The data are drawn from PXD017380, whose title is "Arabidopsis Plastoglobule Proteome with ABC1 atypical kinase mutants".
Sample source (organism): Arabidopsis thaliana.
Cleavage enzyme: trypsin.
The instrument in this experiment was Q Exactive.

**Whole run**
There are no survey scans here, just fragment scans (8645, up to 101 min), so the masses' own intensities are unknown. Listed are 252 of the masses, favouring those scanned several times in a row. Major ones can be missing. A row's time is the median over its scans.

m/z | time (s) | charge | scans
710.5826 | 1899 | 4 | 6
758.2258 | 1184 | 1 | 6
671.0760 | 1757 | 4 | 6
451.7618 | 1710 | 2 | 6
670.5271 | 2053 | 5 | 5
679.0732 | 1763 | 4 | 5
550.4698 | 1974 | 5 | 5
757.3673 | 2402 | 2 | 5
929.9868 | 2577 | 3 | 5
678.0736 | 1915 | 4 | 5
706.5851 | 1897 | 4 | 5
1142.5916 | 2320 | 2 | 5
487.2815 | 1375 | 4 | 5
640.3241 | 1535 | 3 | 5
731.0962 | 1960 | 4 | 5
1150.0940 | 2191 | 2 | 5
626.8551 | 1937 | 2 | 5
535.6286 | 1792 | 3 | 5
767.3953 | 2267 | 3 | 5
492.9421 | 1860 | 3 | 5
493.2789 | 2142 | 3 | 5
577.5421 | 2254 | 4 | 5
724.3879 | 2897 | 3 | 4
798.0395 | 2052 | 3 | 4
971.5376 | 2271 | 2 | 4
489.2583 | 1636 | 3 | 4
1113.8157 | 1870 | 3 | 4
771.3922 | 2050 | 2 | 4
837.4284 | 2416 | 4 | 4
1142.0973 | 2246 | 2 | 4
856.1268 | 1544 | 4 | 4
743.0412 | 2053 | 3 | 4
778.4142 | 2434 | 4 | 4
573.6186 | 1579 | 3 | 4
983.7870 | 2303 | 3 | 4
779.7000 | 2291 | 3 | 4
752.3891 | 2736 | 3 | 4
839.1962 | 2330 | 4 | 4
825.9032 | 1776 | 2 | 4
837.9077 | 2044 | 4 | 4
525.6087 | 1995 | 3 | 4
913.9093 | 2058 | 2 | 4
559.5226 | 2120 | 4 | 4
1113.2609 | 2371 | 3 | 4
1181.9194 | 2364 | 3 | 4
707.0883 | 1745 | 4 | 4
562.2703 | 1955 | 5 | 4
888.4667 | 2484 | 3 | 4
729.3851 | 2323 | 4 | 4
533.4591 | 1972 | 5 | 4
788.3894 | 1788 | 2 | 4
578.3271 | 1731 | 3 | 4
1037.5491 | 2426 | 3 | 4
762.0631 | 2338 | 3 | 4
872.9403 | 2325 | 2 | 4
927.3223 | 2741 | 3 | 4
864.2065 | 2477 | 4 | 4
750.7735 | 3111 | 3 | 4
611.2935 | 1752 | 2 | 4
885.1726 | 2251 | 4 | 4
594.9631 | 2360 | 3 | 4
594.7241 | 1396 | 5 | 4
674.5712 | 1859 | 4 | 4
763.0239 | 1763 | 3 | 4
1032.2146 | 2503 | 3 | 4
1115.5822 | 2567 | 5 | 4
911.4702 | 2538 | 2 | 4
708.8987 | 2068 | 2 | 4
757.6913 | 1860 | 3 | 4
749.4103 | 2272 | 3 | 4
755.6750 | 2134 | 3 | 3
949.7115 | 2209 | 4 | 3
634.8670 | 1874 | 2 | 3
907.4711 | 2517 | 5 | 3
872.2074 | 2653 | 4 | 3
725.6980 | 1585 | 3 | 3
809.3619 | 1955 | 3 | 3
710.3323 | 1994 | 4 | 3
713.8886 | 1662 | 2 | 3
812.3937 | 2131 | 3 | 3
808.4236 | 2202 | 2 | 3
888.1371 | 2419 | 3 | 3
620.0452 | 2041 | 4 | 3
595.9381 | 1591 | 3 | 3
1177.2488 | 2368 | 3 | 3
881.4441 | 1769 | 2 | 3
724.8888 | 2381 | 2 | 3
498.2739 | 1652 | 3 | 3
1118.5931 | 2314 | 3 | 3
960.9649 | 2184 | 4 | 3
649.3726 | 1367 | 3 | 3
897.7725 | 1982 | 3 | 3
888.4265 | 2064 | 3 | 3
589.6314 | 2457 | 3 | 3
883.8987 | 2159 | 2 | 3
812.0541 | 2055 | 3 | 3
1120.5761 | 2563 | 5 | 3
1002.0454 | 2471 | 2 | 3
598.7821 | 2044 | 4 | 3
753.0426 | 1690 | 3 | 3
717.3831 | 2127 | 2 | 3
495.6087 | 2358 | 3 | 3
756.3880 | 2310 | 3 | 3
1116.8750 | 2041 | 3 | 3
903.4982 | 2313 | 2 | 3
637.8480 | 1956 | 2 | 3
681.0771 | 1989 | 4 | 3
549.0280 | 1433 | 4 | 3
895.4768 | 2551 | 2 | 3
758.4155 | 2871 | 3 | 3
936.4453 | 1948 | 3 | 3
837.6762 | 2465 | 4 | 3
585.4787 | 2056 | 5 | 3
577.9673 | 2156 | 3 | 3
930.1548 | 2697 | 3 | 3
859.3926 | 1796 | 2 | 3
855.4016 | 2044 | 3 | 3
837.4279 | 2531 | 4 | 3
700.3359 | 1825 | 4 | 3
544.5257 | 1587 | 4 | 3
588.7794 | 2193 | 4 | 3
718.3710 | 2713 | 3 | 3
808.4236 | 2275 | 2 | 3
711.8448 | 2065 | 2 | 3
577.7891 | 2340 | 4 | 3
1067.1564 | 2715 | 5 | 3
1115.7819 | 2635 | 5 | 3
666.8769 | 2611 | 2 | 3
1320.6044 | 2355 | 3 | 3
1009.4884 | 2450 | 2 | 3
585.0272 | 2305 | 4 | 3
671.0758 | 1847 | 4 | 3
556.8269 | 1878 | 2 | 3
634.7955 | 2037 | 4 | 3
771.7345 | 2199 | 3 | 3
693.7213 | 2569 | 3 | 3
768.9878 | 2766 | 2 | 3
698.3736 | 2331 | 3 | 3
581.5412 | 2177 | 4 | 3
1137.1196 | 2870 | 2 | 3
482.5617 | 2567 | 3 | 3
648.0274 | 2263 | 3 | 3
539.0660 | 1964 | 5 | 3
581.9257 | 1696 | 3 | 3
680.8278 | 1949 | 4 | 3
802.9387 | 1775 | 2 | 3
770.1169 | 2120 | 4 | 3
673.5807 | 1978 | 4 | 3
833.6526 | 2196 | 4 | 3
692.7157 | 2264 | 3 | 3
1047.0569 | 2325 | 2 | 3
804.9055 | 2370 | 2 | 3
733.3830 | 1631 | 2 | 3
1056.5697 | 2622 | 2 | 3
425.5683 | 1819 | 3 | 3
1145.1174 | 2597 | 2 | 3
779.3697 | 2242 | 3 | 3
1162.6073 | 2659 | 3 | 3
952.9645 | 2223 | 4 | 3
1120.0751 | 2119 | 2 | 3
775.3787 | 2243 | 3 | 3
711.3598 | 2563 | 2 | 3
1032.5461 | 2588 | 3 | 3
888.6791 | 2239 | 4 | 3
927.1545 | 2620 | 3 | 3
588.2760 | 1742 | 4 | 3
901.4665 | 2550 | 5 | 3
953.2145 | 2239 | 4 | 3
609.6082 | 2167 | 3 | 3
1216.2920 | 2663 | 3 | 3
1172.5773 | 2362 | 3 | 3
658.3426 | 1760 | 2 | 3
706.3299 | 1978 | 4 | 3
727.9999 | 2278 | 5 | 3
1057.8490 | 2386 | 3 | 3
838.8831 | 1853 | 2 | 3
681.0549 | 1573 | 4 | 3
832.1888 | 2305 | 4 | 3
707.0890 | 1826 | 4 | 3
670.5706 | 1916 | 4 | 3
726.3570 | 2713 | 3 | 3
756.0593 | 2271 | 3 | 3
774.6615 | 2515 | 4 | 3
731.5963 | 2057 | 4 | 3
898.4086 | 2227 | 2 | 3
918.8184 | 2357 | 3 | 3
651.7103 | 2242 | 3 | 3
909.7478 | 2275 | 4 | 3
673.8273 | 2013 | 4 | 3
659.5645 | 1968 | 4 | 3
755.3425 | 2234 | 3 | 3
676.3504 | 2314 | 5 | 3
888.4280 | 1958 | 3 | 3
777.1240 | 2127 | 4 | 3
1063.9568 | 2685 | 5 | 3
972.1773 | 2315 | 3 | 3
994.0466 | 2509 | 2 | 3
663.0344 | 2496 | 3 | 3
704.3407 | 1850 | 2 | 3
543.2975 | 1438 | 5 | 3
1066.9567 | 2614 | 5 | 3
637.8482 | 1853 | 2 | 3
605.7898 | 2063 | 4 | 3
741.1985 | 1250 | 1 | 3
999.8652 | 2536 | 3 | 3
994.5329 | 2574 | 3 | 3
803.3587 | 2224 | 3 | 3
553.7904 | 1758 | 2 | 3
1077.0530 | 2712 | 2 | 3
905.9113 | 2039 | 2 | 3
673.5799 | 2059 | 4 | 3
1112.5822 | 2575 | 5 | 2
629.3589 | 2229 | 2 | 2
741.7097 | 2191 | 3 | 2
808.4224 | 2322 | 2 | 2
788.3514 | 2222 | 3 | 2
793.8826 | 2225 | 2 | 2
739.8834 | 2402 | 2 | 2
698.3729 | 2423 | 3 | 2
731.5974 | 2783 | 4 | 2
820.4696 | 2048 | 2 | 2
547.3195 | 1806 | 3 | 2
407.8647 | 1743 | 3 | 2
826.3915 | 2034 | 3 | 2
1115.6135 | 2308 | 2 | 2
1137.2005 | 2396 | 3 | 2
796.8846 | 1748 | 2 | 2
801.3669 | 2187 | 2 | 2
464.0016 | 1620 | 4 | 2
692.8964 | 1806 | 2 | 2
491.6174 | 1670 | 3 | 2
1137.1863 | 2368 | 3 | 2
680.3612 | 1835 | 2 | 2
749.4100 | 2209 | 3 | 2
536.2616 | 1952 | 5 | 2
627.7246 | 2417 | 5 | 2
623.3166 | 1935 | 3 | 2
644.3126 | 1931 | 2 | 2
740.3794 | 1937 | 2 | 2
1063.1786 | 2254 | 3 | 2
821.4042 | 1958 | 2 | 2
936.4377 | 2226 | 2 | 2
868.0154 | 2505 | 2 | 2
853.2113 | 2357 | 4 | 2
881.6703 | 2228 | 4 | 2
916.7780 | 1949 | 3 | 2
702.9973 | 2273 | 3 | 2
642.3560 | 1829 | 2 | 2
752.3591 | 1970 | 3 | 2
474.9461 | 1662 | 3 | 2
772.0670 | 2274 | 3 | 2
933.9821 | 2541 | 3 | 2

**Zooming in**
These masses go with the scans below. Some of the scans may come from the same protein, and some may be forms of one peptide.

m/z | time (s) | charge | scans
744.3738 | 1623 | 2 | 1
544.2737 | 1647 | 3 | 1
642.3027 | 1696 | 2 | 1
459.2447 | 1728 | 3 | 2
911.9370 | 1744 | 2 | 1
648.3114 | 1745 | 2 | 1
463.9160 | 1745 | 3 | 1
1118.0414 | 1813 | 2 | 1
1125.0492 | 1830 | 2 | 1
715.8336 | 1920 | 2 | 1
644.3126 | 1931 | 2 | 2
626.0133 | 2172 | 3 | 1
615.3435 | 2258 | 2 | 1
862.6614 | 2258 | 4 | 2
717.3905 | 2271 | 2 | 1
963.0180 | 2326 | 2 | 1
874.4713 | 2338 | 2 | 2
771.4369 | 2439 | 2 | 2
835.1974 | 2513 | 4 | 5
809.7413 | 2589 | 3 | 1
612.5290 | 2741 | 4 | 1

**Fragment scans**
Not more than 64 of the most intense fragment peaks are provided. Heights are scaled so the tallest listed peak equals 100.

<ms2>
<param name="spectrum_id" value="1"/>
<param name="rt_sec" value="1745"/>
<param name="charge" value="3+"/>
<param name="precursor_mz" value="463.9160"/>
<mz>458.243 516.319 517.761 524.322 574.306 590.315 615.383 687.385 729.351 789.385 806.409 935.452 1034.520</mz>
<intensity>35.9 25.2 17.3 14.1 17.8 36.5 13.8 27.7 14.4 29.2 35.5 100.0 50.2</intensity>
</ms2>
Ions assigned: no assignments
Rank 1: unidentified

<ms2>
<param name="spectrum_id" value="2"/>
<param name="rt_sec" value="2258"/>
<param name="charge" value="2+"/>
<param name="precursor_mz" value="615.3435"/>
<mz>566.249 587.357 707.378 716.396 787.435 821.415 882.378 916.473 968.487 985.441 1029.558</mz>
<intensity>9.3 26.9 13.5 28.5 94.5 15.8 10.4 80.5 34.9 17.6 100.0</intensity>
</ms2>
Ions assigned:
m/z 587.357: y5
m/z 716.396: y6
m/z 787.435: y7
m/z 916.473: y8
m/z 1029.558: y9
Rank 1: SILEAEVEALR
Conf.: secure

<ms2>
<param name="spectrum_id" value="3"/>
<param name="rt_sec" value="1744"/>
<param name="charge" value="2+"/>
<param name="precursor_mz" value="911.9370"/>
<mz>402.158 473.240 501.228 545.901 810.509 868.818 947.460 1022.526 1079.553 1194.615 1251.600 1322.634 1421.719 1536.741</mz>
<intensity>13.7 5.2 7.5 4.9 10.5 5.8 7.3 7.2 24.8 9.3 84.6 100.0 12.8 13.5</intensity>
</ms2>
Ions assigned:
m/z 402.158: b4
m/z 501.228: b5
m/z 1022.526: y9
m/z 1079.553: y10
m/z 1251.600: y12
m/z 1322.634: y13
m/z 1421.719: y14
m/z 1536.741: y15
Rank 1: ATNDVAGDGTTC[Carbamidomethyl]ATVLTR
Conf.: probable

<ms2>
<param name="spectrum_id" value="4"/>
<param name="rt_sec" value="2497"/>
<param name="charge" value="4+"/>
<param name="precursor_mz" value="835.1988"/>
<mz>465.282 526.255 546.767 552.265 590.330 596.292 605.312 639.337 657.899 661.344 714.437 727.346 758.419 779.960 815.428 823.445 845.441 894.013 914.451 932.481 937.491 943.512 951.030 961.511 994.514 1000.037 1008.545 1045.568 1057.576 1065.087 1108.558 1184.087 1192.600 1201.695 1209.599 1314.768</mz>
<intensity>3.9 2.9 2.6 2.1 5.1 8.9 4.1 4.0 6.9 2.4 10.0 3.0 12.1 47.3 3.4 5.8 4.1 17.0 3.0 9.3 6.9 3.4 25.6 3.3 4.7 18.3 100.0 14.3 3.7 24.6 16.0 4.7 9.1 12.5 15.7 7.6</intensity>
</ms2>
Ions assigned: no assignments
Rank 1: no reliable match

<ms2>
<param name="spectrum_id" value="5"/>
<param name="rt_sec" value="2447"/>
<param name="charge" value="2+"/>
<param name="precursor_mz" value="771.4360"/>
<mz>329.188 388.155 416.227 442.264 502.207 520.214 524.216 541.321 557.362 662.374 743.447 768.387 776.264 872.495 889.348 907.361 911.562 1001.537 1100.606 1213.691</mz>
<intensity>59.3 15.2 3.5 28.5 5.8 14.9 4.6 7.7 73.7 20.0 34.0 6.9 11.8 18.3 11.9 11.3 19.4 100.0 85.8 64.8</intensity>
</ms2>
Ions assigned:
m/z 329.188: b3
m/z 442.264: b4
m/z 557.362: y5
m/z 662.374: y11-18^2
m/z 743.447: y6
m/z 872.495: y7
m/z 1001.537: y8
m/z 1100.606: y9
m/z 1213.691: y10
Rank 1: SIQLVEEWPLISK
Conf.: secure

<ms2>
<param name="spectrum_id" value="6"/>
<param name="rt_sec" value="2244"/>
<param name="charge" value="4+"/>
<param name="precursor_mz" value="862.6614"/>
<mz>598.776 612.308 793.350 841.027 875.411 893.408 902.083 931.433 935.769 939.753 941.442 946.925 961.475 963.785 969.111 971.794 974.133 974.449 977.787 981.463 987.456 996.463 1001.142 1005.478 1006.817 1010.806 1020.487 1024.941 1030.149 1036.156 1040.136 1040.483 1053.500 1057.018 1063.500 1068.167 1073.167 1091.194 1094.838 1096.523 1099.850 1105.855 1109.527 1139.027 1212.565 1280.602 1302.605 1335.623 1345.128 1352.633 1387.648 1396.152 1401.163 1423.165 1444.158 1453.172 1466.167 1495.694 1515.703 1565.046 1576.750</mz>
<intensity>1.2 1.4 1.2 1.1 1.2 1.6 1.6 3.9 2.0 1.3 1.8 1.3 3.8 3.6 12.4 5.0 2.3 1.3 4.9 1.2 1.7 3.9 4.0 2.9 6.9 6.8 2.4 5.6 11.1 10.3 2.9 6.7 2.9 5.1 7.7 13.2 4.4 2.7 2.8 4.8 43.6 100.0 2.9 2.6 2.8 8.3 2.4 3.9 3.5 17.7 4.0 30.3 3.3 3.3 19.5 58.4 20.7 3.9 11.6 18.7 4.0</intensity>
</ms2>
Ions assigned: no assignments
Rank 1: not identified

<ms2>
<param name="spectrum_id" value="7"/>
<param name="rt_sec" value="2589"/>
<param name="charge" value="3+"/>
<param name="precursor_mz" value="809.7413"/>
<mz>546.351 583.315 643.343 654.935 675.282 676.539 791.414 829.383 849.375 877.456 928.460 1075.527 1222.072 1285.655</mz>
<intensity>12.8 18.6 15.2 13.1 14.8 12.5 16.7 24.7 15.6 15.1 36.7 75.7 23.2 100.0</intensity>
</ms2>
Ions assigned:
m/z 583.315: y5
m/z 643.343: y11^2
m/z 829.383: y7
m/z 928.460: y8
m/z 1075.527: y9
m/z 1285.655: y11
Rank 1: AAGASWIQLDEPLFVMDLEGHK
Conf.: uncertain

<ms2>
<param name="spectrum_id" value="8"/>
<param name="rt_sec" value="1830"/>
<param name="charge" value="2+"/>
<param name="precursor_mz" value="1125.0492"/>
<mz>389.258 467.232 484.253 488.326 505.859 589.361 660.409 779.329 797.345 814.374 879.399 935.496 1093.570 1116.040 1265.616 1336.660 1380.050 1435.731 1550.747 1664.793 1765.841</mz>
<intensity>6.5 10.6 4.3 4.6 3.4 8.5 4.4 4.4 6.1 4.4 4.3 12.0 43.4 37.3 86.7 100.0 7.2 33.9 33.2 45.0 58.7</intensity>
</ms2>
Ions assigned:
m/z 389.258: y3
m/z 467.232: b5-17
m/z 484.253: b5
m/z 488.326: y4
m/z 589.361: y5
m/z 660.409: y6
m/z 797.345: b8-17
m/z 814.374: b8
m/z 935.496: y8
m/z 1093.570: y10
m/z 1116.040: p-18^2
m/z 1265.616: y12
m/z 1336.660: y13
m/z 1435.731: y14
m/z 1550.747: y15
m/z 1664.793: y16
m/z 1765.841: y17
Rank 1: QVANATNDVAGDGTTC[Propionamide]ATVLTR
Conf.: favoured

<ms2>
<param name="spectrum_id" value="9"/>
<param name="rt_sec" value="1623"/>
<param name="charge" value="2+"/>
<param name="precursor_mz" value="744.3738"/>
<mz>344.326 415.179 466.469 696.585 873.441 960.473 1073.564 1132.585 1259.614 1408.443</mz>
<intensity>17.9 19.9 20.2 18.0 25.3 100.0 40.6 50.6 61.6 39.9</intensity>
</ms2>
Ions assigned:
m/z 415.179: b4
m/z 873.441: y8
m/z 960.473: y9
m/z 1073.564: y10
m/z 1259.614: y12
Rank 1: VEGELSQTSGEVPR
Conf.: probable

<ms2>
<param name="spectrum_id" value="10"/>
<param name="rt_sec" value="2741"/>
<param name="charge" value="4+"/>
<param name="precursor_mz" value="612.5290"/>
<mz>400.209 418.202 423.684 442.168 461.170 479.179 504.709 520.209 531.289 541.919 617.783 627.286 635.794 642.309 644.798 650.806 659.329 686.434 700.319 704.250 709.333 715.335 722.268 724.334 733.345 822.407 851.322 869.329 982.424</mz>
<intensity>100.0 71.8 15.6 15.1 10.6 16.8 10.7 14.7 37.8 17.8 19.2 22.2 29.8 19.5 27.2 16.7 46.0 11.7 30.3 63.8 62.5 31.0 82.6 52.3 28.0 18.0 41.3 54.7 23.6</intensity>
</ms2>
Ions assigned: no assignments
Rank 1: not identified

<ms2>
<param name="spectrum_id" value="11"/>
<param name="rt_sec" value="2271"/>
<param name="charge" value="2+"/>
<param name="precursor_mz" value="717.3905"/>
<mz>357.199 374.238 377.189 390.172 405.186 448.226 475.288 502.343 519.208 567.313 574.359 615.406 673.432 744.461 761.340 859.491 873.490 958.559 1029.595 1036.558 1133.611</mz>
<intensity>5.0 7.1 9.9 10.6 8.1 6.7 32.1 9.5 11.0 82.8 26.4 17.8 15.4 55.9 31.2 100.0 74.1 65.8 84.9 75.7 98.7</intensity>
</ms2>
Ions assigned:
m/z 374.238: y3
m/z 377.189: a4
m/z 405.186: b4
m/z 475.288: y4
m/z 574.359: y5
m/z 673.432: y6
m/z 744.461: y7
m/z 761.340: b8
m/z 859.491: y8
m/z 958.559: y9
m/z 1029.595: y10
Rank 1: GISM[Oxidation]AVDAVVTNLK
Conf.: secure

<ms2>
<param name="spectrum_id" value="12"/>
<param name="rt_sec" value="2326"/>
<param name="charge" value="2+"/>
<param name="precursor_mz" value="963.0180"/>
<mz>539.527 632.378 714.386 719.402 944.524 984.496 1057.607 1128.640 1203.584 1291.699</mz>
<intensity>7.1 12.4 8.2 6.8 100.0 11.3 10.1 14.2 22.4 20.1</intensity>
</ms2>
Ions assigned:
m/z 632.378: y5
m/z 719.402: y6
m/z 944.524: y8
m/z 1057.607: y9
m/z 1128.640: y10
m/z 1291.699: y11
Rank 1: IQSGTFYALPQSPQLFK
Conf.: probable

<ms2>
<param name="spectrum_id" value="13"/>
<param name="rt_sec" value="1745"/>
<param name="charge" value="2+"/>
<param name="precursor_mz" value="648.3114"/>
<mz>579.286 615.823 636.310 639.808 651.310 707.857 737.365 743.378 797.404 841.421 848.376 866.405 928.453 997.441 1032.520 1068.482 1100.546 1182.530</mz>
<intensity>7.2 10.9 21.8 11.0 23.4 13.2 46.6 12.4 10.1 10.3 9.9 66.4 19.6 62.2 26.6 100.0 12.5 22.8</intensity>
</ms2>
Ions assigned:
m/z 579.286: y4
m/z 636.310: y5
m/z 737.365: y6
m/z 848.376: y7-18
m/z 866.405: y7
m/z 997.441: y8
m/z 1068.482: y9
m/z 1182.530: y10
Rank 1: INAMETGQFER
Conf.: secure

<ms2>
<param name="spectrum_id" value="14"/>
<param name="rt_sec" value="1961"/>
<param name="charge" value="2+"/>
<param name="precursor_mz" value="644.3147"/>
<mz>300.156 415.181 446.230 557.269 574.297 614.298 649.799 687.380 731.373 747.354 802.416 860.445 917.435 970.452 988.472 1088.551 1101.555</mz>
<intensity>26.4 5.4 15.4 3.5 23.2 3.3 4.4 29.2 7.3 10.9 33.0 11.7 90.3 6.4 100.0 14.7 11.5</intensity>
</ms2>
Ions assigned:
m/z 300.156: b3
m/z 415.181: int. DLAD
m/z 557.269: y5-17
m/z 574.297: y5
m/z 687.380: y6
m/z 917.435: y8
m/z 988.472: y9
m/z 1101.555: y10
Rank 1: ADLADDLQAEAR
Conf.: secure

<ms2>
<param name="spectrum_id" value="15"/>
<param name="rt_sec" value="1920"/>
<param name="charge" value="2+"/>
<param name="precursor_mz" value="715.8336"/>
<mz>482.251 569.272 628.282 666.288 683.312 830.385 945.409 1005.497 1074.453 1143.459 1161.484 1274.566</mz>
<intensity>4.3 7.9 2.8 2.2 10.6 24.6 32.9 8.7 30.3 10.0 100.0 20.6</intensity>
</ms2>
Ions assigned:
m/z 569.272: y5
m/z 666.288: y6-17
m/z 683.312: y6
m/z 830.385: y7
m/z 945.409: y8
m/z 1074.453: y9
m/z 1161.484: y10
m/z 1274.566: y11
Rank 1: GVISEDFNSYGSR
Conf.: secure

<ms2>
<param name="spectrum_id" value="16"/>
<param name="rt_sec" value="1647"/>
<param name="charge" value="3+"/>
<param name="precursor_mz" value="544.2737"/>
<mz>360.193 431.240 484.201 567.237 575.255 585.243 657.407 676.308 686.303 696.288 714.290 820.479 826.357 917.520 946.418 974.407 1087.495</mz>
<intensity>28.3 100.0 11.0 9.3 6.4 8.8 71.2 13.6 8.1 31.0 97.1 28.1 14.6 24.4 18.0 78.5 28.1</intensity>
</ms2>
Ions assigned:
m/z 360.193: y3
m/z 431.240: y4
m/z 484.201: b4
m/z 567.237: b5-18
m/z 585.243: b5
m/z 657.407: y6
m/z 696.288: b6-18
m/z 714.290: b6
m/z 820.479: y7
m/z 917.520: y8
m/z 946.418: a8
m/z 974.407: b8
m/z 1087.495: b9
Rank 1: THAC[Propionamide]TEPYIIAANR
Conf.: favoured

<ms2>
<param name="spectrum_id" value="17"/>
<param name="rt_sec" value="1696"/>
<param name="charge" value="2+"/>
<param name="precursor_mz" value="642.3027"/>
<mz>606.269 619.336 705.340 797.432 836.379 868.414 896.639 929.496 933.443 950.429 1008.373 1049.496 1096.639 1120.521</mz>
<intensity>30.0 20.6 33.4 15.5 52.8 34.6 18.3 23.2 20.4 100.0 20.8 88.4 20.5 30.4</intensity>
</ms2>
Ions assigned:
m/z 606.269: y6
m/z 705.340: y7
m/z 836.379: y8
m/z 950.429: y9
m/z 1049.496: y10
m/z 1120.521: y11
Rank 1: YAVNMVDESGAK
Conf.: secure

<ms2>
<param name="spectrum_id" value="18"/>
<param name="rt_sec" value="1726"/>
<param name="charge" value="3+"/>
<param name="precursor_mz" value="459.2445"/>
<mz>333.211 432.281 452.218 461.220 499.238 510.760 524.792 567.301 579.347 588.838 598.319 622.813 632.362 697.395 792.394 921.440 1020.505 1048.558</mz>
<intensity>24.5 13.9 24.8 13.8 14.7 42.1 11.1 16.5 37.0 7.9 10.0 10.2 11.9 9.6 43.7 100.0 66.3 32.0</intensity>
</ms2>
Ions assigned:
m/z 452.218: y7-18^2
m/z 461.220: y7^2
m/z 510.760: y8^2
m/z 567.301: y9^2
m/z 622.813: y10-18^2
m/z 632.362: y5
m/z 792.394: y6
m/z 921.440: y7
m/z 1020.505: y8
Rank 1: LEIVEC[Carbamidomethyl]DLEKK
Conf.: secure

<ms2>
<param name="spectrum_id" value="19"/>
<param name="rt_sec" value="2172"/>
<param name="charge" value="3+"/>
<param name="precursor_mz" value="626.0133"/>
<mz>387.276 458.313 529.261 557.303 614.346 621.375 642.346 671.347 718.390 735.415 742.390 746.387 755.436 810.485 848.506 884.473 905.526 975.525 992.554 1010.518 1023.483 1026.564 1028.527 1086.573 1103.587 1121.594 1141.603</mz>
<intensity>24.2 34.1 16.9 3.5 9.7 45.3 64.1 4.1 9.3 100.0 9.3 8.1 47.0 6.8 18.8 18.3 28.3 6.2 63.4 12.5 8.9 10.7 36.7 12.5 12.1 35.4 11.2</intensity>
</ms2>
Ions assigned:
m/z 387.276: y3
m/z 458.313: y4
m/z 529.261: b5
m/z 621.375: y5
m/z 642.346: b6
m/z 718.390: y6-17
m/z 735.415: y6
m/z 755.436: b7
m/z 848.506: y7
m/z 884.473: b8
m/z 905.526: y8
m/z 975.525: y9-17
m/z 992.554: y9
m/z 1010.518: b10-18
m/z 1028.527: b10
m/z 1103.587: y10-18
m/z 1121.594: y10
m/z 1141.603: b11
Rank 1: KAEEALIESGLNYAIVR
Conf.: secure

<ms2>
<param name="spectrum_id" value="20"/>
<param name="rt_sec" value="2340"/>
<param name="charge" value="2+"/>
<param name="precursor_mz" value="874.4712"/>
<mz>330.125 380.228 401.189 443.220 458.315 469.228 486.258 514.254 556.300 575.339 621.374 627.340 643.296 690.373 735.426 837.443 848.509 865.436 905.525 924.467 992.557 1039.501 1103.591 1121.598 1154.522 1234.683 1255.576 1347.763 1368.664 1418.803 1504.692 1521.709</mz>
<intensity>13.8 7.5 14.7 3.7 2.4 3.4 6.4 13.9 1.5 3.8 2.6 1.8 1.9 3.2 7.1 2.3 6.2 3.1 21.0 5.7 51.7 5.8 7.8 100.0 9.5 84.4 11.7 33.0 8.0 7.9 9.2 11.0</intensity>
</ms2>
Compared with scan 19, this peptide measures about 128.09 Da lighter. Recurring here: scan 19's y4, y5, y6, y7, y8, y9 and y10. Shifted by that mass: that scan's b6 to 514.254 (b5 here), b7 to 627.340 (b6 here).
Ions assigned:
m/z 330.125: b3
m/z 458.315: y4
m/z 486.258: a5
m/z 514.254: b5
m/z 621.374: y5
m/z 627.340: b6
m/z 735.426: y6
m/z 848.509: y7
m/z 905.525: y8
m/z 992.557: y9
m/z 1103.591: y10-18
m/z 1121.598: y10
m/z 1234.683: y11
m/z 1347.763: y12
m/z 1418.803: y13
Rank 1: AEEALIESGLNYAIVR
Conf.: secure

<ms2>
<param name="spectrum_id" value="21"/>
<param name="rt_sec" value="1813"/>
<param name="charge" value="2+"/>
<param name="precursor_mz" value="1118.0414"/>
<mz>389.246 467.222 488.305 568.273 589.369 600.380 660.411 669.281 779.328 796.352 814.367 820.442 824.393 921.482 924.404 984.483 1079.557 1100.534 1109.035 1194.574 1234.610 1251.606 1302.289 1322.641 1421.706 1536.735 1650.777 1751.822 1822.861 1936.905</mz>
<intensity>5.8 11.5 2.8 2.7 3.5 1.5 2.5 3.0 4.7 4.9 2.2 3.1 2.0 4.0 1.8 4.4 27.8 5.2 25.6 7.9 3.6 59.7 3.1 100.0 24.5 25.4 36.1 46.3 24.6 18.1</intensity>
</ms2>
Against scan 3, this peptide measures about 412.21 Da heavier. Recurring here: scan 3's y10, y12, y13, y14 and y15. Moved by the same mass: scan 3's b4 to 814.367 (b8 here).
Ions assigned:
m/z 389.246: y3
m/z 467.222: b5-17
m/z 568.273: b6-17
m/z 589.369: y5
m/z 660.411: y6
m/z 796.352: b8-18
m/z 814.367: b8
m/z 820.442: y7
m/z 921.482: y8
m/z 984.483: b10
m/z 1079.557: y10
m/z 1109.035: p-18^2
m/z 1194.574: y11
m/z 1251.606: y12
m/z 1322.641: y13
m/z 1421.706: y14
m/z 1536.735: y15
m/z 1650.777: y16
m/z 1751.822: y17
m/z 1822.861: y18
m/z 1936.905: y19
Rank 1: QVANATNDVAGDGTTC[Carbamidomethyl]ATVLTR
Conf.: secure

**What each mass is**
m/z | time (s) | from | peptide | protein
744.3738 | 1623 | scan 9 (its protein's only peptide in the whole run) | VEGELSQTSGEVPR | ARP5 (rests on one peptide)
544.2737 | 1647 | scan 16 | THAC[Propionamide]TEPYIIAANR (uncertain) | LOX2, if the peptide is right
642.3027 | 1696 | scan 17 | YAVNMVDESGAK | MIRO1
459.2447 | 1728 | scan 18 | LEIVEC[Carbamidomethyl]DLEKK | TIC62
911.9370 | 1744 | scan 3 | ATNDVAGDGTTC[Carbamidomethyl]ATVLTR | CPN60 (or a close relative)
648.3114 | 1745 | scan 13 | INAMETGQFER | ABCI8
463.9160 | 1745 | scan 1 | unknown | -
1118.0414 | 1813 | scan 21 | QVANATNDVAGDGTTC[Carbamidomethyl]ATVLTR | CPN60 (or a close relative)
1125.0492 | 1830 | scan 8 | QVANATNDVAGDGTTC[Propionamide]ATVLTR (uncertain) | CPN60 (or a close relative), if the peptide is right
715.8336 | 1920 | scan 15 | GVISEDFNSYGSR | ACO2
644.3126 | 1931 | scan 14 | ADLADDLQAEAR | ABC1K3
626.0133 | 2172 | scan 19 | KAEEALIESGLNYAIVR | TIC62
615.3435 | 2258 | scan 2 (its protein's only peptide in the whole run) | SILEAEVEALR | SLH domain-containing protein (Q9LI75) (rests on one peptide)
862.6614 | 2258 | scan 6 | unknown | -
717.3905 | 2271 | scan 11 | GISM[Oxidation]AVDAVVTNLK | CPN60
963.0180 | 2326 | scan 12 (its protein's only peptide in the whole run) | IQSGTFYALPQSPQLFK | At4g33760 (rests on one peptide)
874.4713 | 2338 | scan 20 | AEEALIESGLNYAIVR | TIC62
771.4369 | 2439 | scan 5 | SIQLVEEWPLISK | LOX2
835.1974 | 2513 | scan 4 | unknown | -
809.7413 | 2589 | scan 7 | AAGASWIQLDEPLFVMDLEGHK (uncertain) | MS2, if the peptide is right
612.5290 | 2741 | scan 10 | unknown | -

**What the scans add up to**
- Scans 3, 11 and 21: 3 peptides of Chaperonin CPN60, mitochondrial (CPN60, P29197). These scans cover residues 106-127 and 149-162 of its 577 residues. 2 of the peptides could also come from a close relative. Scan 8 may belong here too.
- Scans 18, 19 and 20: 3 peptides of Protein TIC 62, chloroplastic (TIC62, Q8H0U5). These scans cover residues 143-153 and 236-252 of its 641 residues.